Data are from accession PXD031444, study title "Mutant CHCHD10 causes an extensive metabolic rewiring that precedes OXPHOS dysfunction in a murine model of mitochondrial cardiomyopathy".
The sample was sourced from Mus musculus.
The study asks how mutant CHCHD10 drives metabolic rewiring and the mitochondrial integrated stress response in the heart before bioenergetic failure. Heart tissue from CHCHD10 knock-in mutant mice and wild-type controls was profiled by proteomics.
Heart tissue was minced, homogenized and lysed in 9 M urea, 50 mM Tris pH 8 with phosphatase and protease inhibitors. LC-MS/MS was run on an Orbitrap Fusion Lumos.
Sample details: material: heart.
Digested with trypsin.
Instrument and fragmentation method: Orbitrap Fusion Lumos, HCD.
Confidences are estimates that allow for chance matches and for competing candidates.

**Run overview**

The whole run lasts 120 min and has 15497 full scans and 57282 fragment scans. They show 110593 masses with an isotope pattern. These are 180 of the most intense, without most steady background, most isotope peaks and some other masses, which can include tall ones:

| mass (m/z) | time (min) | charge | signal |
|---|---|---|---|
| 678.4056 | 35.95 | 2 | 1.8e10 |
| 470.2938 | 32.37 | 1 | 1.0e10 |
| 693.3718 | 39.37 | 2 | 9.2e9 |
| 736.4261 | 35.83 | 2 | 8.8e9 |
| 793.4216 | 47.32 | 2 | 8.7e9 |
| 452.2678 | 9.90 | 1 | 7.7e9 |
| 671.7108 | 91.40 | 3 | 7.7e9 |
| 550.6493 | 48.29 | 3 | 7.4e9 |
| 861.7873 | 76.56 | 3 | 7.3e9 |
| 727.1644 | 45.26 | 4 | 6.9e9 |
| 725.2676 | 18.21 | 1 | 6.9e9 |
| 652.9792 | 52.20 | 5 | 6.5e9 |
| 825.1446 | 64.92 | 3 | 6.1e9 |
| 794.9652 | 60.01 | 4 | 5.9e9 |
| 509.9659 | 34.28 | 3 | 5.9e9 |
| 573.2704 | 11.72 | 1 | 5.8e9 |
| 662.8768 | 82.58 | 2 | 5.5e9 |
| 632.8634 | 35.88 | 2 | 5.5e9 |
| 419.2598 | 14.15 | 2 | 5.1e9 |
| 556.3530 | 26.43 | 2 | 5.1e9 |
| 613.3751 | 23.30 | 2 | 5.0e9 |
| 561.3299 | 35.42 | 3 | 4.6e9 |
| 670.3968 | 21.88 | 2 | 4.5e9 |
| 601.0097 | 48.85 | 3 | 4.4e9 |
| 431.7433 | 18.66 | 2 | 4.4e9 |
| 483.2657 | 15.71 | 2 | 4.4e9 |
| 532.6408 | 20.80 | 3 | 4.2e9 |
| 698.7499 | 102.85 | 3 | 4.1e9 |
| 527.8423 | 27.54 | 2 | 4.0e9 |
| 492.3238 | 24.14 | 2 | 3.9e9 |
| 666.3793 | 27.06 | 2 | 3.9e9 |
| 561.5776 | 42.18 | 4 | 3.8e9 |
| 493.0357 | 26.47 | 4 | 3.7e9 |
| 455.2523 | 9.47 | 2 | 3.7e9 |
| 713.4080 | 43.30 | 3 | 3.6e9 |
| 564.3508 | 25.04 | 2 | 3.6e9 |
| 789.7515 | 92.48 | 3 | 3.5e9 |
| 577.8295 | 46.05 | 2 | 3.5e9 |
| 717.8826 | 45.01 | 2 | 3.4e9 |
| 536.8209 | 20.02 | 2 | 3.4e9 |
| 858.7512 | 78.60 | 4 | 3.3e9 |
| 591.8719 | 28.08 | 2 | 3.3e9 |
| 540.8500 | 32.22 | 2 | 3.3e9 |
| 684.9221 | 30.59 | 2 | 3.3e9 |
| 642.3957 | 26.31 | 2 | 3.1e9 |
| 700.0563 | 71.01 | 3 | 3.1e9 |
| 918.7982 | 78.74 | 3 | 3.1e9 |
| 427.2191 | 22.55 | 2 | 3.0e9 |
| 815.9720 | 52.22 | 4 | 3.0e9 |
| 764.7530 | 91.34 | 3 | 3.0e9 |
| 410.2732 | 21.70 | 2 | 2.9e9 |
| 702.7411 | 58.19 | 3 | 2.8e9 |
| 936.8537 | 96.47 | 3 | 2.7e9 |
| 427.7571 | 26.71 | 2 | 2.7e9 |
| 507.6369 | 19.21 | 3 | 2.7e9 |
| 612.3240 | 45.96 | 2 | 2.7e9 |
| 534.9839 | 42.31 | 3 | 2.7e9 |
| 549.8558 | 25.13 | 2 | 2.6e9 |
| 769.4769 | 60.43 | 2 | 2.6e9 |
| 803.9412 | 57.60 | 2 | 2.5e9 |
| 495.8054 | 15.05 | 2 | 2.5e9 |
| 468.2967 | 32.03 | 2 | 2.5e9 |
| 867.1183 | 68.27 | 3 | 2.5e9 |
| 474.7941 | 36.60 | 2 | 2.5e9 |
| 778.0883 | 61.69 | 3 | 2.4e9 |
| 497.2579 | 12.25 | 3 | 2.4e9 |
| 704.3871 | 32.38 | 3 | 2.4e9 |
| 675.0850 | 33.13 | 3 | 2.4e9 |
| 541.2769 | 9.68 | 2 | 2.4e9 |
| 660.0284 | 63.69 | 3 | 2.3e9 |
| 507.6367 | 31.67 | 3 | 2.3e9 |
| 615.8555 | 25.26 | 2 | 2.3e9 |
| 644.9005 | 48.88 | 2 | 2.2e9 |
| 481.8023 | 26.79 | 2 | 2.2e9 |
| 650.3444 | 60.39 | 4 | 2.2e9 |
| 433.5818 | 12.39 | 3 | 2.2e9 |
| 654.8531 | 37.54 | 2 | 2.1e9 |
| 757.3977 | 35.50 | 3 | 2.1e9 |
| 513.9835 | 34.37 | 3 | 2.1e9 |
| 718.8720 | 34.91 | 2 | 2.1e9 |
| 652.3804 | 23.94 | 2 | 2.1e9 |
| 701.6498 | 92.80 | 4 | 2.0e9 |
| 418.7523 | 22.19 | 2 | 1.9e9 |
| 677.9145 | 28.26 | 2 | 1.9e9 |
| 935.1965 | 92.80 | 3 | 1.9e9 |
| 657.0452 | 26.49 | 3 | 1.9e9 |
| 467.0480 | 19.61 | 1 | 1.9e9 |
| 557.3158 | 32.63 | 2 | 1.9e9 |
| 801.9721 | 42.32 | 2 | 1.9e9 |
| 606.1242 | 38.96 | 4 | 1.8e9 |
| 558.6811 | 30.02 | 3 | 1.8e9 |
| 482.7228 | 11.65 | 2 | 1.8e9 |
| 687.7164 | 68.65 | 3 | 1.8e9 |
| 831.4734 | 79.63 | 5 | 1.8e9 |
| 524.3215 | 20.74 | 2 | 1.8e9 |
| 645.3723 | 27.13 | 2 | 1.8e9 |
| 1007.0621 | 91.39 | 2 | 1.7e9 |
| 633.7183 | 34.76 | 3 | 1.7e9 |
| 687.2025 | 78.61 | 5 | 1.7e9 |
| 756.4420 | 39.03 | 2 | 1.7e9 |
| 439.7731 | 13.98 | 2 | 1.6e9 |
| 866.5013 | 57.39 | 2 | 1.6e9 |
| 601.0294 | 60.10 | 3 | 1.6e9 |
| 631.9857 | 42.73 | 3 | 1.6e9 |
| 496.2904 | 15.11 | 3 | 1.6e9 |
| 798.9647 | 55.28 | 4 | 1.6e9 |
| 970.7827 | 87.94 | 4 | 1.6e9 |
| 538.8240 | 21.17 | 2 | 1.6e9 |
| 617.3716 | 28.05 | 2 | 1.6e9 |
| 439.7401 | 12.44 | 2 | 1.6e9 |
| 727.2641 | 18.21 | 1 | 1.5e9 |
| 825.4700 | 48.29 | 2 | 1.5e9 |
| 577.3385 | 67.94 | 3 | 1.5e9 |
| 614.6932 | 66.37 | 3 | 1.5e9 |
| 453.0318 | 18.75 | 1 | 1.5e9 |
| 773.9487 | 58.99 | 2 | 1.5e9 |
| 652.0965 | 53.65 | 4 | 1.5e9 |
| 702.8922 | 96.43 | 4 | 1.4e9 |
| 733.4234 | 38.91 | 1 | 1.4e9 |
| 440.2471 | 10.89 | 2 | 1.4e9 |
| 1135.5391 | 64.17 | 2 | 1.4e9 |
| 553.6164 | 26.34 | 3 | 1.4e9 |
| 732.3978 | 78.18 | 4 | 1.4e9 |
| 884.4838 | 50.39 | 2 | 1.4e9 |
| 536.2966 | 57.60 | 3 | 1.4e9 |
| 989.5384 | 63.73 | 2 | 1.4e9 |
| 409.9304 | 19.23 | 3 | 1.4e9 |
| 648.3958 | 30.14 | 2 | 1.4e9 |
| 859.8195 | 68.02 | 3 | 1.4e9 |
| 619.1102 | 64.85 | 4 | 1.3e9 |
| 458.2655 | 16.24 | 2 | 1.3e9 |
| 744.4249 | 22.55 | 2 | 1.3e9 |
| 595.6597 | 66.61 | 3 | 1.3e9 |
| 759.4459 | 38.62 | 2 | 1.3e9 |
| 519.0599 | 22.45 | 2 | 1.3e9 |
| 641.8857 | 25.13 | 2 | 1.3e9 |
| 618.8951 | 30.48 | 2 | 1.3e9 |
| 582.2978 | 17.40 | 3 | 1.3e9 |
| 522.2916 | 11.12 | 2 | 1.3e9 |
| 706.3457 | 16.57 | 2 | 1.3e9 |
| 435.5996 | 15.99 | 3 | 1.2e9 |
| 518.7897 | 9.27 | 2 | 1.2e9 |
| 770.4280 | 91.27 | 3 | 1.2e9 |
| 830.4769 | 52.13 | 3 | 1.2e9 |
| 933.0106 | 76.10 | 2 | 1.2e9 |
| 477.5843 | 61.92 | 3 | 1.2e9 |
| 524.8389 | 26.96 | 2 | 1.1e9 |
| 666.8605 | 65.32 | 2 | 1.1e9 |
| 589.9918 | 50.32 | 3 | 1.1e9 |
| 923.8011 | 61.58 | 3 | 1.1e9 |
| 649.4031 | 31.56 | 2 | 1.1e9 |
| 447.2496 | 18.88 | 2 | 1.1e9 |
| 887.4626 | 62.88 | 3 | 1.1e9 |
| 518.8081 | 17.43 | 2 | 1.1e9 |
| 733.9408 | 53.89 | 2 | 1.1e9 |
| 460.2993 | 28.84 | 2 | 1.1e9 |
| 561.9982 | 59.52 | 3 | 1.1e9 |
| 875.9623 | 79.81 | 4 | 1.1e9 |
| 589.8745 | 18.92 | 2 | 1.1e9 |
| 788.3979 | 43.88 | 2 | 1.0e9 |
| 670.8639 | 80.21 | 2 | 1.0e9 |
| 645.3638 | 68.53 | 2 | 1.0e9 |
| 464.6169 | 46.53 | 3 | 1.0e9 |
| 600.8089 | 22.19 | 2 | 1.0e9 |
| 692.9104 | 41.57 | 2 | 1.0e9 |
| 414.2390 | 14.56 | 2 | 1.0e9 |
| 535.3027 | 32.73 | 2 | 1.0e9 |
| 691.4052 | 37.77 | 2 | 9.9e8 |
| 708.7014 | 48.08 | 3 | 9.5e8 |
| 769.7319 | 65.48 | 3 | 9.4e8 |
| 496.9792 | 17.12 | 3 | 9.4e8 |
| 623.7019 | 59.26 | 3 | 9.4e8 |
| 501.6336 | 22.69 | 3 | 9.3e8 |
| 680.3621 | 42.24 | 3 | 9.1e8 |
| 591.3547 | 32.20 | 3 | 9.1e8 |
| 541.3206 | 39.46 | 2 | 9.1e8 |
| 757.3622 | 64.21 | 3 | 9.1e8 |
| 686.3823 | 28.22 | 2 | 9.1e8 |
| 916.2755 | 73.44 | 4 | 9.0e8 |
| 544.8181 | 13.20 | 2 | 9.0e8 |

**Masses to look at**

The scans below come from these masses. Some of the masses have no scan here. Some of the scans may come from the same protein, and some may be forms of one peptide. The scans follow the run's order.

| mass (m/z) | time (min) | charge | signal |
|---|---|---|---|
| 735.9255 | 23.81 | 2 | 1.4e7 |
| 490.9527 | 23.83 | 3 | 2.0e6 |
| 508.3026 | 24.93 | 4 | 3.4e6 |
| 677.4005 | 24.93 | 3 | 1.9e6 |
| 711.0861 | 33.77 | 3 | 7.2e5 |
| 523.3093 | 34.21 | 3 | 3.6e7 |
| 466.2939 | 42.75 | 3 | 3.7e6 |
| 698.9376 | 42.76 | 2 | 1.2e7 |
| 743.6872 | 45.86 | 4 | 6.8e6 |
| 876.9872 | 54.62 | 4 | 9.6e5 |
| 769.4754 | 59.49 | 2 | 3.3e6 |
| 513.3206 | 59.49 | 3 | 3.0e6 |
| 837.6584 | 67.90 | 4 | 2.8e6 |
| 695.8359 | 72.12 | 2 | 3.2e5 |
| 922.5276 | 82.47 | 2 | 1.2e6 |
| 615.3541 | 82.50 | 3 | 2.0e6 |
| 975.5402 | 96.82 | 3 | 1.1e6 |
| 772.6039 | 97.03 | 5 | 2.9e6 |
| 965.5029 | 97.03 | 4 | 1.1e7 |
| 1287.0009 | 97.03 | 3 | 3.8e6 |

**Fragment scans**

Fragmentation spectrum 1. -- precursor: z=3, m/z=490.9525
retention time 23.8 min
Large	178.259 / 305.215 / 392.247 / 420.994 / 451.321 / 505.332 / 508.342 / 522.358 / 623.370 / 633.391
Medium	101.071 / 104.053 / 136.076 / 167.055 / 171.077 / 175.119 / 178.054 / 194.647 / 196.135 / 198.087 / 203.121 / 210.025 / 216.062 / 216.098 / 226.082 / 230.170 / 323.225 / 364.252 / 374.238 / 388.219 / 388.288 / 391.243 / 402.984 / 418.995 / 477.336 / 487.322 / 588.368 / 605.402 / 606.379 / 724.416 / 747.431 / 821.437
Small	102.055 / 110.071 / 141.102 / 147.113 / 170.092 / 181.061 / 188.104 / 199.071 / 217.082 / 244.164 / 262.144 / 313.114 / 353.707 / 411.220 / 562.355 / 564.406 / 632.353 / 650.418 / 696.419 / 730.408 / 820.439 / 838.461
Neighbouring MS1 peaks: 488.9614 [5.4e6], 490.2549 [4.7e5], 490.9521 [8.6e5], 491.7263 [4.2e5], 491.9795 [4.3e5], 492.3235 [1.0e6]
Assigned peaks:
- y_1, 451.321
- y_2, 508.342
- y_3, 623.370
- y_4, 724.416
- y_5, 838.461
- b_1, 392.247
- b_2, 505.332
- b_3, 633.391
- b_4, 747.431
- y_4-H2O 2+, 353.707
- y_5-NH3, 821.437
- y_5-NH3 2+, 411.220
- b_2-H2O, 487.322
- b_4-NH3, 730.408
- a_1, 364.252
- a_2, 477.336
- int. NT-CO, 188.104
- int. NT-H2O, 198.087
- int. TD-H2O, 199.071
- int. NT, 216.098
- int. TD, 217.082
- imm Q, 101.071
- intact tag, 305.215
Suggested sequence: (tmtpro)-SLQNTDGK(tmtpro)
ID confidence: 0.99
From: BAG family molecular chaperone regulator 2 (Bag2, Q91YN9)

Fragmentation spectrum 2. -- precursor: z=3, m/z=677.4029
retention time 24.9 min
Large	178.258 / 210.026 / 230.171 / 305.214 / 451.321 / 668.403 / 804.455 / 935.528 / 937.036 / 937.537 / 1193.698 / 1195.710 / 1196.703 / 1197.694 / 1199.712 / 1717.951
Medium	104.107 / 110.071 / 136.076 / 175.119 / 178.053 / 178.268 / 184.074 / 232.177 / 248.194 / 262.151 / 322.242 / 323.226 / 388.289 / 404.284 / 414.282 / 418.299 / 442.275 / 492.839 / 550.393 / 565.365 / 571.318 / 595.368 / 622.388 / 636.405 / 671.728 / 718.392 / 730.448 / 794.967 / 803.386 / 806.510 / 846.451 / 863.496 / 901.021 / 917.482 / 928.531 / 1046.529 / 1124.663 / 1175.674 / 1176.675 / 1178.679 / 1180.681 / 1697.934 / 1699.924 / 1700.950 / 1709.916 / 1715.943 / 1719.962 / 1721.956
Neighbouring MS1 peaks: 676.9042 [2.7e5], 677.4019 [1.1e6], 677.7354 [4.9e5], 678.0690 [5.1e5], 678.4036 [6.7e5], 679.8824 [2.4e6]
Assigned peaks:
- y_1, 451.321
- y_3 2+, 492.839
- y_7 2+, 730.448
- y_8 2+, 794.967
- b_1, 442.275
- b_2, 571.318
- b_3, 718.392
- b_4, 846.451
- b_5, 917.482
- b_6, 1046.529
- a_1, 414.282
- precursor-NH3 3+, 671.728
- imm H, 110.071
- intact tag, 305.214
Suggested sequence: (tmtpro)-HEFQAETK(tmtpro)K(tmtpro)
ID confidence: 0.90
From: Heat shock protein 75 kDa, mitochondrial (Trap1, Q9CQN1)

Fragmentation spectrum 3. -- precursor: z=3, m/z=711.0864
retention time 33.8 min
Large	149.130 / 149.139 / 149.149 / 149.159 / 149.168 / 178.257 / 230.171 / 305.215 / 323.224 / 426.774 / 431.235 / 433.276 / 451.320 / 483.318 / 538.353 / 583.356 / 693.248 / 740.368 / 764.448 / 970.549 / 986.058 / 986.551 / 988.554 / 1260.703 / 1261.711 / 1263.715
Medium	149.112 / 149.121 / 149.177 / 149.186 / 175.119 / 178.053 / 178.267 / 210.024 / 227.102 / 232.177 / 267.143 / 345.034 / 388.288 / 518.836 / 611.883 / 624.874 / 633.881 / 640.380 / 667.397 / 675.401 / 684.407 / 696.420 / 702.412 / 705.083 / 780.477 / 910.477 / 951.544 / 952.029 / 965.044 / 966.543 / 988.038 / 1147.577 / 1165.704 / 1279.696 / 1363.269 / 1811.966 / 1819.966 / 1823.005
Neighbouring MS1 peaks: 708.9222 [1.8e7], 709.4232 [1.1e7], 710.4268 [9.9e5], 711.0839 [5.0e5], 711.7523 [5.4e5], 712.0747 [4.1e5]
Assigned peaks:
- y_1, 451.320
- y_2, 538.353
- y_3, 667.397
- y_4, 764.448
- y_6, 966.543
- y_9, 1279.696
- b_2 2+, 426.774
- b_3 2+, 483.318
- b_4 2+, 518.836
- b_5, 1165.704
- b_5 2+, 583.356
- b_6 2+, 633.881
- b_7 2+, 684.407
- y_9-H2O, 1261.711
- b_6-H2O 2+, 624.874
- b_7-H2O 2+, 675.401
- precursor-H2O 3+, 705.083
- intact tag, 305.215
Suggested sequence: (tmtpro)-K(tmtpro)DIAETTPESK(tmtpro)
ID confidence: 0.99
From: Cardiac-enriched FHL2-interacting protein (CEFIP, D3Z1D3)

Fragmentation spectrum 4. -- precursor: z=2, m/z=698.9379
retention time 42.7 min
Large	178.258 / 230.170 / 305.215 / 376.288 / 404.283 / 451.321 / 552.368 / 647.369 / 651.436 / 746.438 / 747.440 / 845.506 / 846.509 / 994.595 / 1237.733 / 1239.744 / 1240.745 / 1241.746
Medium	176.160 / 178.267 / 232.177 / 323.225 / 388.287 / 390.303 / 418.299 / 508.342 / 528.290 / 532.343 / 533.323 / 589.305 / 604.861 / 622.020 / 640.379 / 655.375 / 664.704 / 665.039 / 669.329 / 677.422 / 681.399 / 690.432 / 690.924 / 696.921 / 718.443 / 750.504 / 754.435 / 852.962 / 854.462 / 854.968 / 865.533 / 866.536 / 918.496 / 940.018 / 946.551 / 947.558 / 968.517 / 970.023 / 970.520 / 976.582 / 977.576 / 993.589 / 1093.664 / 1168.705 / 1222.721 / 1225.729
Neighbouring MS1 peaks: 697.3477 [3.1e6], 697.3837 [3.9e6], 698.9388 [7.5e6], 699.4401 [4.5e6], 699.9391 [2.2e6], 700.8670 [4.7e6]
Assigned peaks:
- y_1, 451.321
- y_2, 552.368
- y_3, 651.436
- y_4, 750.504
- y_5, 865.533
- y_6, 993.589
- b_1, 404.283
- b_2, 532.343
- b_3, 647.369
- b_4, 746.438
- b_5, 845.506
- b_6, 946.551
- a_1, 376.288
- a_4, 718.443
- intact tag, 305.215
Suggested sequence: (tmtpro)-VQDVVTK(tmtpro)
ID confidence: 0.99
From: Heat shock protein 75 kDa, mitochondrial (Trap1, Q9CQN1)

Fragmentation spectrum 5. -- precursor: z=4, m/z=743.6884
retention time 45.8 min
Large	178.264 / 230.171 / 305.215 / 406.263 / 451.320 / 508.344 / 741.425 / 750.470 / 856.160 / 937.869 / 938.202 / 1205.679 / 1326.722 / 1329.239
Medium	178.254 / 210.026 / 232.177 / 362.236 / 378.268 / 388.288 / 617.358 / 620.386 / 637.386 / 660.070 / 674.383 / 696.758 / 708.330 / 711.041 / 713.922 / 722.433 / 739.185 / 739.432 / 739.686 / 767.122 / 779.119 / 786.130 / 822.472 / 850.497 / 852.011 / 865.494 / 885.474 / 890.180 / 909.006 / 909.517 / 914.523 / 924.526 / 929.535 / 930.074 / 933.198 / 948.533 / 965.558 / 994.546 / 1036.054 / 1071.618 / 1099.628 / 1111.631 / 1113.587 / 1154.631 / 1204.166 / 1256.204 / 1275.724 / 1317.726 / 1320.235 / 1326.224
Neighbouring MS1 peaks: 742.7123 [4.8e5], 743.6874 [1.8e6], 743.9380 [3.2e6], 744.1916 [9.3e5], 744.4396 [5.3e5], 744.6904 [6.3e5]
Assigned peaks:
- y_1, 451.320
- y_2, 508.344
- y_3, 637.386
- y_4, 750.470
- y_5, 865.494
- y_6, 994.546
- y_7 2+, 713.922
- y_8 2+, 930.074
- y_8 3+, 620.386
- y_15 3+, 856.160
- b_1, 406.263
- b_3, 617.358
- b_4, 674.383
- b_6, 885.474
- b_8, 1113.587
- b_10 3+, 660.070
- b_12 2+, 1111.631
- b_12 3+, 741.425
- b_13 3+, 779.119
- a_1, 378.268
- precursor-H2O 4+, 739.185
- precursor-NH3 4+, 739.432
- intact tag, 305.215
- precursor-NH3 4+ 13C, 739.686
Suggested sequence: (tmtpro)-TPNGPNIDK(tmtpro)K(tmtpro)EDLEGK(tmtpro)
ID confidence: 0.99
From: Heat shock protein 105 kDa (Hsph1, Q61699)

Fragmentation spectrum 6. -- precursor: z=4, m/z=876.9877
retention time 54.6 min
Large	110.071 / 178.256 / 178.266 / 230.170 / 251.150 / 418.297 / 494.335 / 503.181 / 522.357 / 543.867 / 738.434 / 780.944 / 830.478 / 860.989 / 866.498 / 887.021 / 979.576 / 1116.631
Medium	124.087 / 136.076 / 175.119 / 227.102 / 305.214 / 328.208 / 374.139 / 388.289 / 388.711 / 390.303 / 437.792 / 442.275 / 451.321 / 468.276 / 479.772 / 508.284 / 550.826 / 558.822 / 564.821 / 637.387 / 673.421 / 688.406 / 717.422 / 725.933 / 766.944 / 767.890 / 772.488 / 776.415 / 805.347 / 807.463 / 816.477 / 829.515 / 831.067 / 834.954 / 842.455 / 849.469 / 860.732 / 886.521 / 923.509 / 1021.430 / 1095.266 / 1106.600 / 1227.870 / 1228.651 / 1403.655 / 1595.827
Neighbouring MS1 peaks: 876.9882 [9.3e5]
Assigned peaks:
- y_1, 451.321
- y_2, 522.357
- y_3, 637.387
- y_4, 738.434
- y_5, 866.498
- y_6, 979.576
- y_7, 1116.631
- y_7 2+, 558.822
- b_1, 442.275
- b_2 2+, 437.792
- b_3 2+, 494.335
- b_4 2+, 543.867
- b_6 2+, 688.406
- b_8 2+, 780.944
- b_9 2+, 830.478
- b_10 2+, 887.021
- b_16 3+, 842.455
- y_5-NH3, 849.469
- precursor-CH4SO 4+, 860.732
- int. PE, 227.102
- int. IH, 251.150
- int. PEM(ox), 374.139
- int. PEM(ox)E, 503.181
- imm H, 110.071
- intact tag, 305.214
- precursor-CH4SO 4+ 13C, 860.989
Suggested sequence: (tmtpro)-HK(tmtpro)LVC(cam)EGQVLPEM(ox)EIHLQTDAK(tmtpro) selected as M+1
ID confidence: 0.90
Alternatives: (tmtpro)-HK(tmtpro)LVC(cam)EGQVLP(ox)EMEIHLQTDAK(tmtpro) selected as M+1 (prob. 0.10)
From: Heat shock protein 75 kDa, mitochondrial (Trap1, Q9CQN1)

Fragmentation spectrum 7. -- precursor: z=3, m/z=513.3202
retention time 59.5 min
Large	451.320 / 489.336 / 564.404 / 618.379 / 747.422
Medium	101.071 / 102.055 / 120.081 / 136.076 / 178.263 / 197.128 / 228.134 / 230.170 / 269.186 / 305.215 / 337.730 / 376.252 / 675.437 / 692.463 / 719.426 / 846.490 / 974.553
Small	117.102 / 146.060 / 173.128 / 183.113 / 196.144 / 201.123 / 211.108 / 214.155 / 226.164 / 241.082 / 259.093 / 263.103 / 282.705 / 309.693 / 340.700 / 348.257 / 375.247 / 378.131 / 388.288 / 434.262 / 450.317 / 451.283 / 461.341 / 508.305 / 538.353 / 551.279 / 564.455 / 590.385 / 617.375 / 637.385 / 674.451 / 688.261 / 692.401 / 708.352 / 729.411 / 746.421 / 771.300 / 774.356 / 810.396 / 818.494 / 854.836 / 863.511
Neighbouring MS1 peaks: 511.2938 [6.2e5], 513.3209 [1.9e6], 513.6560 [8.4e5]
Assigned peaks:
- y_1, 451.320
- y_1 2+, 226.164
- y_2, 564.404
- y_2 2+, 282.705
- y_3, 692.463
- b_1, 376.252
- b_2, 489.336
- b_3, 618.379
- b_4, 747.422
- b_5, 846.490
- b_6, 974.553
- y_3-H2O, 674.451
- y_3-NH3, 675.437
- b_4-H2O, 729.411
- a_1, 348.257
- a_2, 461.341
- a_3, 590.385
- a_4, 719.426
- a_5, 818.494
- int. VQ, 228.134
- int. EE-H2O, 241.082
- int. EE, 259.093
- imm Q, 101.071
- imm E, 102.055
- intact tag, 305.215
Suggested sequence: (tmtpro)-ALEEVQLK(tmtpro)
ID confidence: 0.99
From: ATP-binding cassette sub-family C member 4 (Abcc4, E9Q236)

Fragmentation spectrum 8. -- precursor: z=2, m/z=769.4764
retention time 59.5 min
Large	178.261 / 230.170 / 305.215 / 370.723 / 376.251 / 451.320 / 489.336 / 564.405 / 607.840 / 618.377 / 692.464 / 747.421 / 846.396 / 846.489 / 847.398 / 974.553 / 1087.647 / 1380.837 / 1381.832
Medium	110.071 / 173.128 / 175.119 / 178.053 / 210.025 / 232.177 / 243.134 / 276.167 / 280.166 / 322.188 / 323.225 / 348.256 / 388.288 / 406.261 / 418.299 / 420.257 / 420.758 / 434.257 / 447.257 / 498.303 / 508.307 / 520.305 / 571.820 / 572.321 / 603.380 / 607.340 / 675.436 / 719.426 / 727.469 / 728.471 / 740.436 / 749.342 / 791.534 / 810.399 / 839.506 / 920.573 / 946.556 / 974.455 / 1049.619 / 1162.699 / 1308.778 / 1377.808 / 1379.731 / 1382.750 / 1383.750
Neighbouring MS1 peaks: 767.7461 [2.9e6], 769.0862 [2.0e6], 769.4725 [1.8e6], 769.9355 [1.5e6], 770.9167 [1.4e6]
Same neutral mass as scan 7, at another charge and at about the same time. Recurring here: that scan's b_2, b_3, b_4, b_5, b_6, y_1, y_2 and y_3.
Assigned peaks:
- y_1, 451.320
- y_2, 564.405
- y_3, 692.464
- y_4, 791.534
- y_5, 920.573
- y_6, 1049.619
- y_7, 1162.699
- b_1, 376.251
- b_2, 489.336
- b_3, 618.377
- b_4, 747.421
- b_5, 846.489
- b_6, 974.553
- y_3-NH3, 675.436
- a_1, 348.256
- a_4, 719.426
- a_6, 946.556
- intact tag, 305.215
Suggested sequence: (tmtpro)-ALEEVQLK(tmtpro)
ID confidence: 0.99
From: ATP-binding cassette sub-family C member 4 (Abcc4, E9Q236)

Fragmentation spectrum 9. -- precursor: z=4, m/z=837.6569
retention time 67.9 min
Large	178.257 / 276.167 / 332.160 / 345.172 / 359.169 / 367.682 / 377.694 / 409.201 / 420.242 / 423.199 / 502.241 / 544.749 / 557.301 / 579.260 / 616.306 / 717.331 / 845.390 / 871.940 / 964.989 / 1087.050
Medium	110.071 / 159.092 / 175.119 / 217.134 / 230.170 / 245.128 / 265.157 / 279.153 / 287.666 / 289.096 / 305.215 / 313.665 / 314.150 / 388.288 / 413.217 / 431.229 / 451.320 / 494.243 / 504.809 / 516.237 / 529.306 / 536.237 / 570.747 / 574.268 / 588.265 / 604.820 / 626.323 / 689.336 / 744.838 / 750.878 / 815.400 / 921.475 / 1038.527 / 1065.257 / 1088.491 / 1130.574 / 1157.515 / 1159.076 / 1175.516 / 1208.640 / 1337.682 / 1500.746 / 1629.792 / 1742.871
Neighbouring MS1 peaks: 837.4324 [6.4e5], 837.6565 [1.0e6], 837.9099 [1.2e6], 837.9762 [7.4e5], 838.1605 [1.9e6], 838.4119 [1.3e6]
Assigned peaks:
- y_1, 175.119
- y_2, 276.167
- y_5, 616.306
- y_7, 1208.640
- y_7 2+, 604.820
- y_8, 1337.682
- y_9, 1500.746
- y_9 2+, 750.878
- y_10, 1629.792
- y_10 2+, 815.400
- y_11, 1742.871
- y_11 2+, 871.940
- y_12 2+, 921.475
- y_13 2+, 964.989
- y_14 2+, 1038.527
- y_15 2+, 1087.050
- y_16 2+, 1130.574
- y_17 2+, 1159.076
- b_1, 420.242
- b_2, 557.301
- b_2 2+, 279.153
- b_3, 717.331
- b_3 2+, 359.169
- b_4, 845.390
- b_4 2+, 423.199
- b_5 2+, 516.237
- b_6, 1088.491
- b_6 2+, 544.749
- b_7, 1175.516
- b_7 2+, 588.265
- b_6-NH3 2+, 536.237
- b_7-H2O, 1157.515
- b_7-H2O 2+, 579.260
- b_10-H2O 2+, 744.838
- a_2, 529.306
- a_3, 689.336
- int. PF-CO, 217.134
- int. PF, 245.128
- int. C(cam)Q, 289.096
- int. SPF-H2O, 314.150
- int. SPF, 332.160
- int. PFSV, 431.229
- imm H, 110.071
- imm W, 159.092
- intact tag, 305.215
Suggested sequence: (tmtpro)-DHC(cam)QWGSPFSVIEYEC(cam)K(tmtpro)PNETR
ID confidence: 0.99
From: CB1 cannabinoid receptor-interacting protein 1 (Cnrip1, Q5M8N0)

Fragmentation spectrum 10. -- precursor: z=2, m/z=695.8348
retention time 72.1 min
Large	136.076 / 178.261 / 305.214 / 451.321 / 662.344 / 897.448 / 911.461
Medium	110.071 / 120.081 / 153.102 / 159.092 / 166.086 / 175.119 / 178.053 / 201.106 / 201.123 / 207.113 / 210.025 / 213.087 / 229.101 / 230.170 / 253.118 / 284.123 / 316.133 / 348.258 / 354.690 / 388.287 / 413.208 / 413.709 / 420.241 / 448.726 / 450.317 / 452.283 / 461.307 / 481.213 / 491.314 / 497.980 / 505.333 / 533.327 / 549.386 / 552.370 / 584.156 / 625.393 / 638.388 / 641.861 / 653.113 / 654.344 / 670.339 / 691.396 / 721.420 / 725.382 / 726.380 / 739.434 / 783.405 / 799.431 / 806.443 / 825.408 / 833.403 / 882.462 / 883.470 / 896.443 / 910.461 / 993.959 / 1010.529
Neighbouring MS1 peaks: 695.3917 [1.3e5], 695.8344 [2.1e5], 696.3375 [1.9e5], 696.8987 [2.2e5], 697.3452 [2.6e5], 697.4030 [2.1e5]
Assigned peaks: nothing assigned
Suggested sequence: unidentified

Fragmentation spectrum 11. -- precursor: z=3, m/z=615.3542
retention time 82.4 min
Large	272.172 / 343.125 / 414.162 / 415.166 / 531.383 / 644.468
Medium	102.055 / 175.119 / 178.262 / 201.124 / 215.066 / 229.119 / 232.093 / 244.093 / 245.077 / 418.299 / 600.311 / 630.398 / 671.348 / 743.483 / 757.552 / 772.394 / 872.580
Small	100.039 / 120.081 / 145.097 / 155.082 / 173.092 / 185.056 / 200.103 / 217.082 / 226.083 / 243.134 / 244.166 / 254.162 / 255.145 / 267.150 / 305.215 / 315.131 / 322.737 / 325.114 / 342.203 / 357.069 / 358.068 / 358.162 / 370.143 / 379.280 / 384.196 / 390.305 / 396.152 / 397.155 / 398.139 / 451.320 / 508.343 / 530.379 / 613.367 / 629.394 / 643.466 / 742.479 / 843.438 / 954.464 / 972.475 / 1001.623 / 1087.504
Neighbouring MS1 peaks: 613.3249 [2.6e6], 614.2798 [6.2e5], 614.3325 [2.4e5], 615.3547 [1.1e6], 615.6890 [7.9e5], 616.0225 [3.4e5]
Assigned peaks:
- y_1, 175.119
- y_2, 272.172
- y_5, 600.311
- y_6, 671.348
- y_7, 772.394
- y_8, 843.438
- y_9, 972.475
- y_10, 1087.504
- b_1, 418.299
- b_2, 531.383
- b_3, 644.468
- b_4, 757.552
- b_5, 872.580
- b_6, 1001.623
- y_2-H2O, 254.162
- y_2-NH3, 255.145
- y_9-H2O, 954.464
- a_1, 390.305
- int. AT-CO, 145.097
- int. AT-H2O, 155.082
- int. AT, 173.092
- int. ID-CO, 201.124
- int. DE-CO, 217.082
- int. ID, 229.119
- int. DE, 245.077
- int. IID, 342.203
- int. IDE, 358.162
- imm E, 102.055
- intact tag, 305.215
Suggested sequence: (tmtpro)-ILIIDEATANVDPR
ID confidence: 0.99
From: ATP-binding cassette sub-family C member 4 (Abcc4, E9Q236)

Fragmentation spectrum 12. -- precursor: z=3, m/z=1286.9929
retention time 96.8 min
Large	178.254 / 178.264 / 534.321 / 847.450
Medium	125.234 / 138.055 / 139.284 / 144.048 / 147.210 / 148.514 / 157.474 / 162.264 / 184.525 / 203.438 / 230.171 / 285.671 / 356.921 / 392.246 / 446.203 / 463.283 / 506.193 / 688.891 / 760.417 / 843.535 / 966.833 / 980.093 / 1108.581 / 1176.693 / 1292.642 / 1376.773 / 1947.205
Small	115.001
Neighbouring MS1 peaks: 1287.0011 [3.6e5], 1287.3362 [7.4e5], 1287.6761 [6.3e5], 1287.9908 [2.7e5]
Assigned peaks:
- y_9, 1176.693
- y_11, 1376.773
- y_11 2+, 688.891
- b_1, 392.246
- b_2, 463.283
- b_3, 534.321
- b_5, 760.417
- b_6, 847.450
- b_10, 1292.642
- int. PGYQ, 446.203
Suggested sequence: (tmtpro)-SAAPESPGYQWLSDGSGVFEIAEASGVRPGTK(tmtpro)
ID confidence: 0.90
From: Heat shock protein 75 kDa, mitochondrial (Trap1, Q9CQN1)

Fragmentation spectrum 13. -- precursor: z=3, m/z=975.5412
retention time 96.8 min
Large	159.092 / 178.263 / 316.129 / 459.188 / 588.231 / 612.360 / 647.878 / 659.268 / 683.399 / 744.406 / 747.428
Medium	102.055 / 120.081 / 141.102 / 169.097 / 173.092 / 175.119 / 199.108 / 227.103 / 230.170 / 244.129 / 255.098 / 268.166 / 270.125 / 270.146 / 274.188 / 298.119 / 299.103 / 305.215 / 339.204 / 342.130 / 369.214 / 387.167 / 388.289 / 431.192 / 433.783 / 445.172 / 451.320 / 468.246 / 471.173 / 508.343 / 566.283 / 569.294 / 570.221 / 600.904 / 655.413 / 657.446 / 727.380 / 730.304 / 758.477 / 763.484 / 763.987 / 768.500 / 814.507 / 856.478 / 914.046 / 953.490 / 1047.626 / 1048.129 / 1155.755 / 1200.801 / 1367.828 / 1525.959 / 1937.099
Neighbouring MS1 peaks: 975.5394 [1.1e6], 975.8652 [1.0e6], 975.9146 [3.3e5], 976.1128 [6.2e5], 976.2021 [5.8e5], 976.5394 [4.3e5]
Assigned peaks:
- y_1, 451.320
- y_2, 508.343
- y_3, 655.413
- y_4, 768.500
- y_5, 1200.801
- y_5 2+, 600.904
- y_6 2+, 657.446
- y_8, 1525.959
- y_8 2+, 763.484
- y_11 2+, 914.046
- y_14 2+, 1047.626
- b_3, 459.188
- b_4, 588.231
- b_5, 659.268
- b_6, 730.304
- b_2-H2O, 255.098
- b_4-H2O, 570.221
- a_3, 431.192
- int. AAT, 244.129
- int. PAV, 268.166
- int. ATP, 270.146
- int. PAVA, 339.204
- int. TPAV, 369.214
- int. WEA, 387.167
- int. EWE, 445.172
- int. PAVAE, 468.246
- int. PAVAET, 569.294
- int. PDIK(tmtpro), 758.477
- imm E, 102.055
- imm F, 120.081
- imm W, 159.092
- intact tag, 305.215
- y_8 2+ 13C, 763.987
Suggested sequence: (ac)-TEWEAATPAVAETPDIK(tmtpro)LFGK(tmtpro)
ID confidence: 0.99
From: Small ribosomal subunit protein uS7 (Rps5, P97461)

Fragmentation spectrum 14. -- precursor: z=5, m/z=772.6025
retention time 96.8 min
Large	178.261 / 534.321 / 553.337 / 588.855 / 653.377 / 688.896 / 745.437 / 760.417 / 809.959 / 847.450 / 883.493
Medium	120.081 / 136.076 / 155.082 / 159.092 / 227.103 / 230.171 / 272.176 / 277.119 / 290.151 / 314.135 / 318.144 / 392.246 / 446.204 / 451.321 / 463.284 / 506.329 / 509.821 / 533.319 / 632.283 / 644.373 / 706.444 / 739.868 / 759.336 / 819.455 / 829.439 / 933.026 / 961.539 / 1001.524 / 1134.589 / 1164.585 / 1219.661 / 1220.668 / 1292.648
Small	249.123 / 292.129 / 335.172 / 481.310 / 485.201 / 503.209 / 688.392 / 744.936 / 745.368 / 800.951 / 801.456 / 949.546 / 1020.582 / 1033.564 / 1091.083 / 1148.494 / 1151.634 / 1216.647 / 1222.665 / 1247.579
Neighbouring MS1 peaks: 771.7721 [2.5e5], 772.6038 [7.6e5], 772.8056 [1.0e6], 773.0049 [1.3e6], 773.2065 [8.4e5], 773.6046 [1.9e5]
The same neutral mass as scan 12, at another charge and at about the same time. Shared peaks include scan 12's b_1, b_2, b_3, b_5, b_6, b_10 and y_11 2+.
Assigned peaks:
- y_1, 451.321
- y_4, 706.444
- y_6 2+, 481.310
- y_7 2+, 509.821
- y_8 2+, 553.337
- y_9 2+, 588.855
- y_10 2+, 653.377
- y_11 2+, 688.896
- y_12 2+, 745.437
- y_13 2+, 809.959
- y_14 2+, 883.493
- y_15 2+, 933.026
- y_16 2+, 961.539
- y_18 2+, 1033.564
- y_19 2+, 1091.083
- y_20 2+, 1134.589
- b_1, 392.246
- b_2, 463.284
- b_3, 534.321
- b_5, 760.417
- b_6, 847.450
- b_8, 1001.524
- b_9, 1164.585
- b_10, 1292.648
- y_10-H2O 2+, 644.373
- y_13-H2O 2+, 800.951
- b_6-H2O, 829.439
- a_3, 506.329
- a_6, 819.455
- int. PG, 155.082
- int. PE, 227.103
- int. FE-CO, 249.123
- int. FE, 277.119
- int. YQ, 292.129
- int. PES, 314.135
- int. PGY, 318.144
- int. PGYQ, 446.204
- int. PGYQW, 632.283
- int. PGYQWL, 745.368
- imm F, 120.081
- imm Y, 136.076
- imm W, 159.092
- y_13-H2O 2+ 13C, 801.456
Suggested sequence: (tmtpro)-SAAPESPGYQWLSDGSGVFEIAEASGVRPGTK(tmtpro)
ID confidence: 0.99
From: Heat shock protein 75 kDa, mitochondrial (Trap1, Q9CQN1)

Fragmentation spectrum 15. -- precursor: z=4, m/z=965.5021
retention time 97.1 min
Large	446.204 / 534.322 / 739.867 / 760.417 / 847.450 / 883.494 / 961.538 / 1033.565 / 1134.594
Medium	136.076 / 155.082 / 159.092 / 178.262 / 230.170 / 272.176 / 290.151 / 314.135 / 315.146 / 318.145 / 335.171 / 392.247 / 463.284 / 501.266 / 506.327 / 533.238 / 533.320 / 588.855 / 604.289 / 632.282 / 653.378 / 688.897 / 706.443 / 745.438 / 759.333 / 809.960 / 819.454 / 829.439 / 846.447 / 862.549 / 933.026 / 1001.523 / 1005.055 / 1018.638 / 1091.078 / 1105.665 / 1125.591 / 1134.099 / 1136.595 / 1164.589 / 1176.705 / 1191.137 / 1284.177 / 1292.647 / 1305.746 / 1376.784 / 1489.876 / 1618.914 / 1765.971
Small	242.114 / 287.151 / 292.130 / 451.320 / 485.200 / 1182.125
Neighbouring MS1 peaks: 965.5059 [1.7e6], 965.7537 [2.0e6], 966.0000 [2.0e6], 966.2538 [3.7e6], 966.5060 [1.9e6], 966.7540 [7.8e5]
Same neutral mass as scan 14, in a different charge state and at about the same time. The peaks in common include that scan's y_12 2+, y_13 2+, y_14 2+, y_15 2+, y_16 2+, y_18 2+, y_19 2+ and y_20 2+.
Assigned peaks:
- y_1, 451.320
- y_4, 706.443
- y_5, 862.549
- y_7, 1018.638
- y_8, 1105.665
- y_9, 1176.705
- y_9 2+, 588.855
- y_10, 1305.746
- y_10 2+, 653.378
- y_11, 1376.784
- y_11 2+, 688.897
- y_12, 1489.876
- y_12 2+, 745.438
- y_13, 1618.914
- y_13 2+, 809.960
- y_14, 1765.971
- y_14 2+, 883.494
- y_15 2+, 933.026
- y_16 2+, 961.538
- y_17 2+, 1005.055
- y_18 2+, 1033.565
- y_19 2+, 1091.078
- y_20 2+, 1134.594
- y_21 2+, 1191.137
- y_22 2+, 1284.177
- b_1, 392.247
- b_2, 463.284
- b_3, 534.322
- b_5, 760.417
- b_6, 847.450
- b_8, 1001.523
- b_9, 1164.589
- b_10, 1292.647
- y_20-H2O 2+, 1125.591
- y_21-H2O 2+, 1182.125
- b_6-H2O, 829.439
- a_3, 506.327
- a_6, 819.454
- a_9, 1136.595
- int. PG, 155.082
- int. SPG, 242.114
- int. QW-CO, 287.151
- int. YQ, 292.130
- int. PES, 314.135
- int. QW, 315.146
- int. PGY, 318.145
- int. PGYQ, 446.204
- int. PGYQW, 632.282
- imm Y, 136.076
- imm W, 159.092
Suggested sequence: (tmtpro)-SAAPESPGYQWLSDGSGVFEIAEASGVRPGTK(tmtpro)
ID confidence: 0.99
From: Heat shock protein 75 kDa, mitochondrial (Trap1, Q9CQN1)

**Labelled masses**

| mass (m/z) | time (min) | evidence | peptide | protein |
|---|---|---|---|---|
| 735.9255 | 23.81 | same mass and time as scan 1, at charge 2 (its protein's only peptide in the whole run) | (tmtpro)-SLQNTDGK(tmtpro) | Bag2 (rests on one peptide) |
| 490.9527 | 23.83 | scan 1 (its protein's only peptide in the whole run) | (tmtpro)-SLQNTDGK(tmtpro) | Bag2 (rests on one peptide) |
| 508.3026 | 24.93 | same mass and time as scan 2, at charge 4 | (tmtpro)-HEFQAETK(tmtpro)K(tmtpro) | Trap1 |
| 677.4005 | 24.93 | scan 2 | (tmtpro)-HEFQAETK(tmtpro)K(tmtpro) | Trap1 |
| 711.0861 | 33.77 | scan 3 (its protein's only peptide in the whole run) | (tmtpro)-K(tmtpro)DIAETTPESK(tmtpro) | CEFIP (rests on one peptide) |
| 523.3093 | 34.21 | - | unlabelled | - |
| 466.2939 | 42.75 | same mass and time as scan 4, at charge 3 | (tmtpro)-VQDVVTK(tmtpro) | Trap1 |
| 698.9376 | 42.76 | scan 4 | (tmtpro)-VQDVVTK(tmtpro) | Trap1 |
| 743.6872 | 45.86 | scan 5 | (tmtpro)-TPNGPNIDK(tmtpro)K(tmtpro)EDLEGK(tmtpro) | Hsph1 |
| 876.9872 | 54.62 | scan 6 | (tmtpro)-HK(tmtpro)LVC(cam)EGQVLPEM(ox)EIHLQTDAK(tmtpro) selected as M+1 (site uncertain) | Trap1 |
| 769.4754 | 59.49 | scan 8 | (tmtpro)-ALEEVQLK(tmtpro) | Abcc4 |
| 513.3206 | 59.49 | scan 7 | (tmtpro)-ALEEVQLK(tmtpro) | Abcc4 |
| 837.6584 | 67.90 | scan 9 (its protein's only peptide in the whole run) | (tmtpro)-DHC(cam)QWGSPFSVIEYEC(cam)K(tmtpro)PNETR | Cnrip1 (rests on one peptide) |
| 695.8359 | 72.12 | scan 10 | unlabelled | - |
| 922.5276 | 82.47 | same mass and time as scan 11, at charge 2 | (tmtpro)-ILIIDEATANVDPR | Abcc4 |
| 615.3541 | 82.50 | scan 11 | (tmtpro)-ILIIDEATANVDPR | Abcc4 |
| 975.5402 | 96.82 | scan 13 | (ac)-TEWEAATPAVAETPDIK(tmtpro)LFGK(tmtpro) | Rps5 |
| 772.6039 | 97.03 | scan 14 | (tmtpro)-SAAPESPGYQWLSDGSGVFEIAEASGVRPGTK(tmtpro) | Trap1 |
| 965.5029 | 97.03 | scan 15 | (tmtpro)-SAAPESPGYQWLSDGSGVFEIAEASGVRPGTK(tmtpro) | Trap1 |
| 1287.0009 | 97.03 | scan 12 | (tmtpro)-SAAPESPGYQWLSDGSGVFEIAEASGVRPGTK(tmtpro) | Trap1 |

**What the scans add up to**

- Scans 2, 4, 6, 12, 14 and 15: 4 peptides of Heat shock protein 75 kDa, mitochondrial (Trap1, Q9CQN1). These scans cover residues 90-98, 131-152, 223-254 and 272-278 of its 706 residues.
- Scans 7, 8 and 11: 2 peptides of ATP-binding cassette sub-family C member 4 (Abcc4, E9Q236). These scans cover residues 1149-1156 and 1197-1210 of its 1325 residues.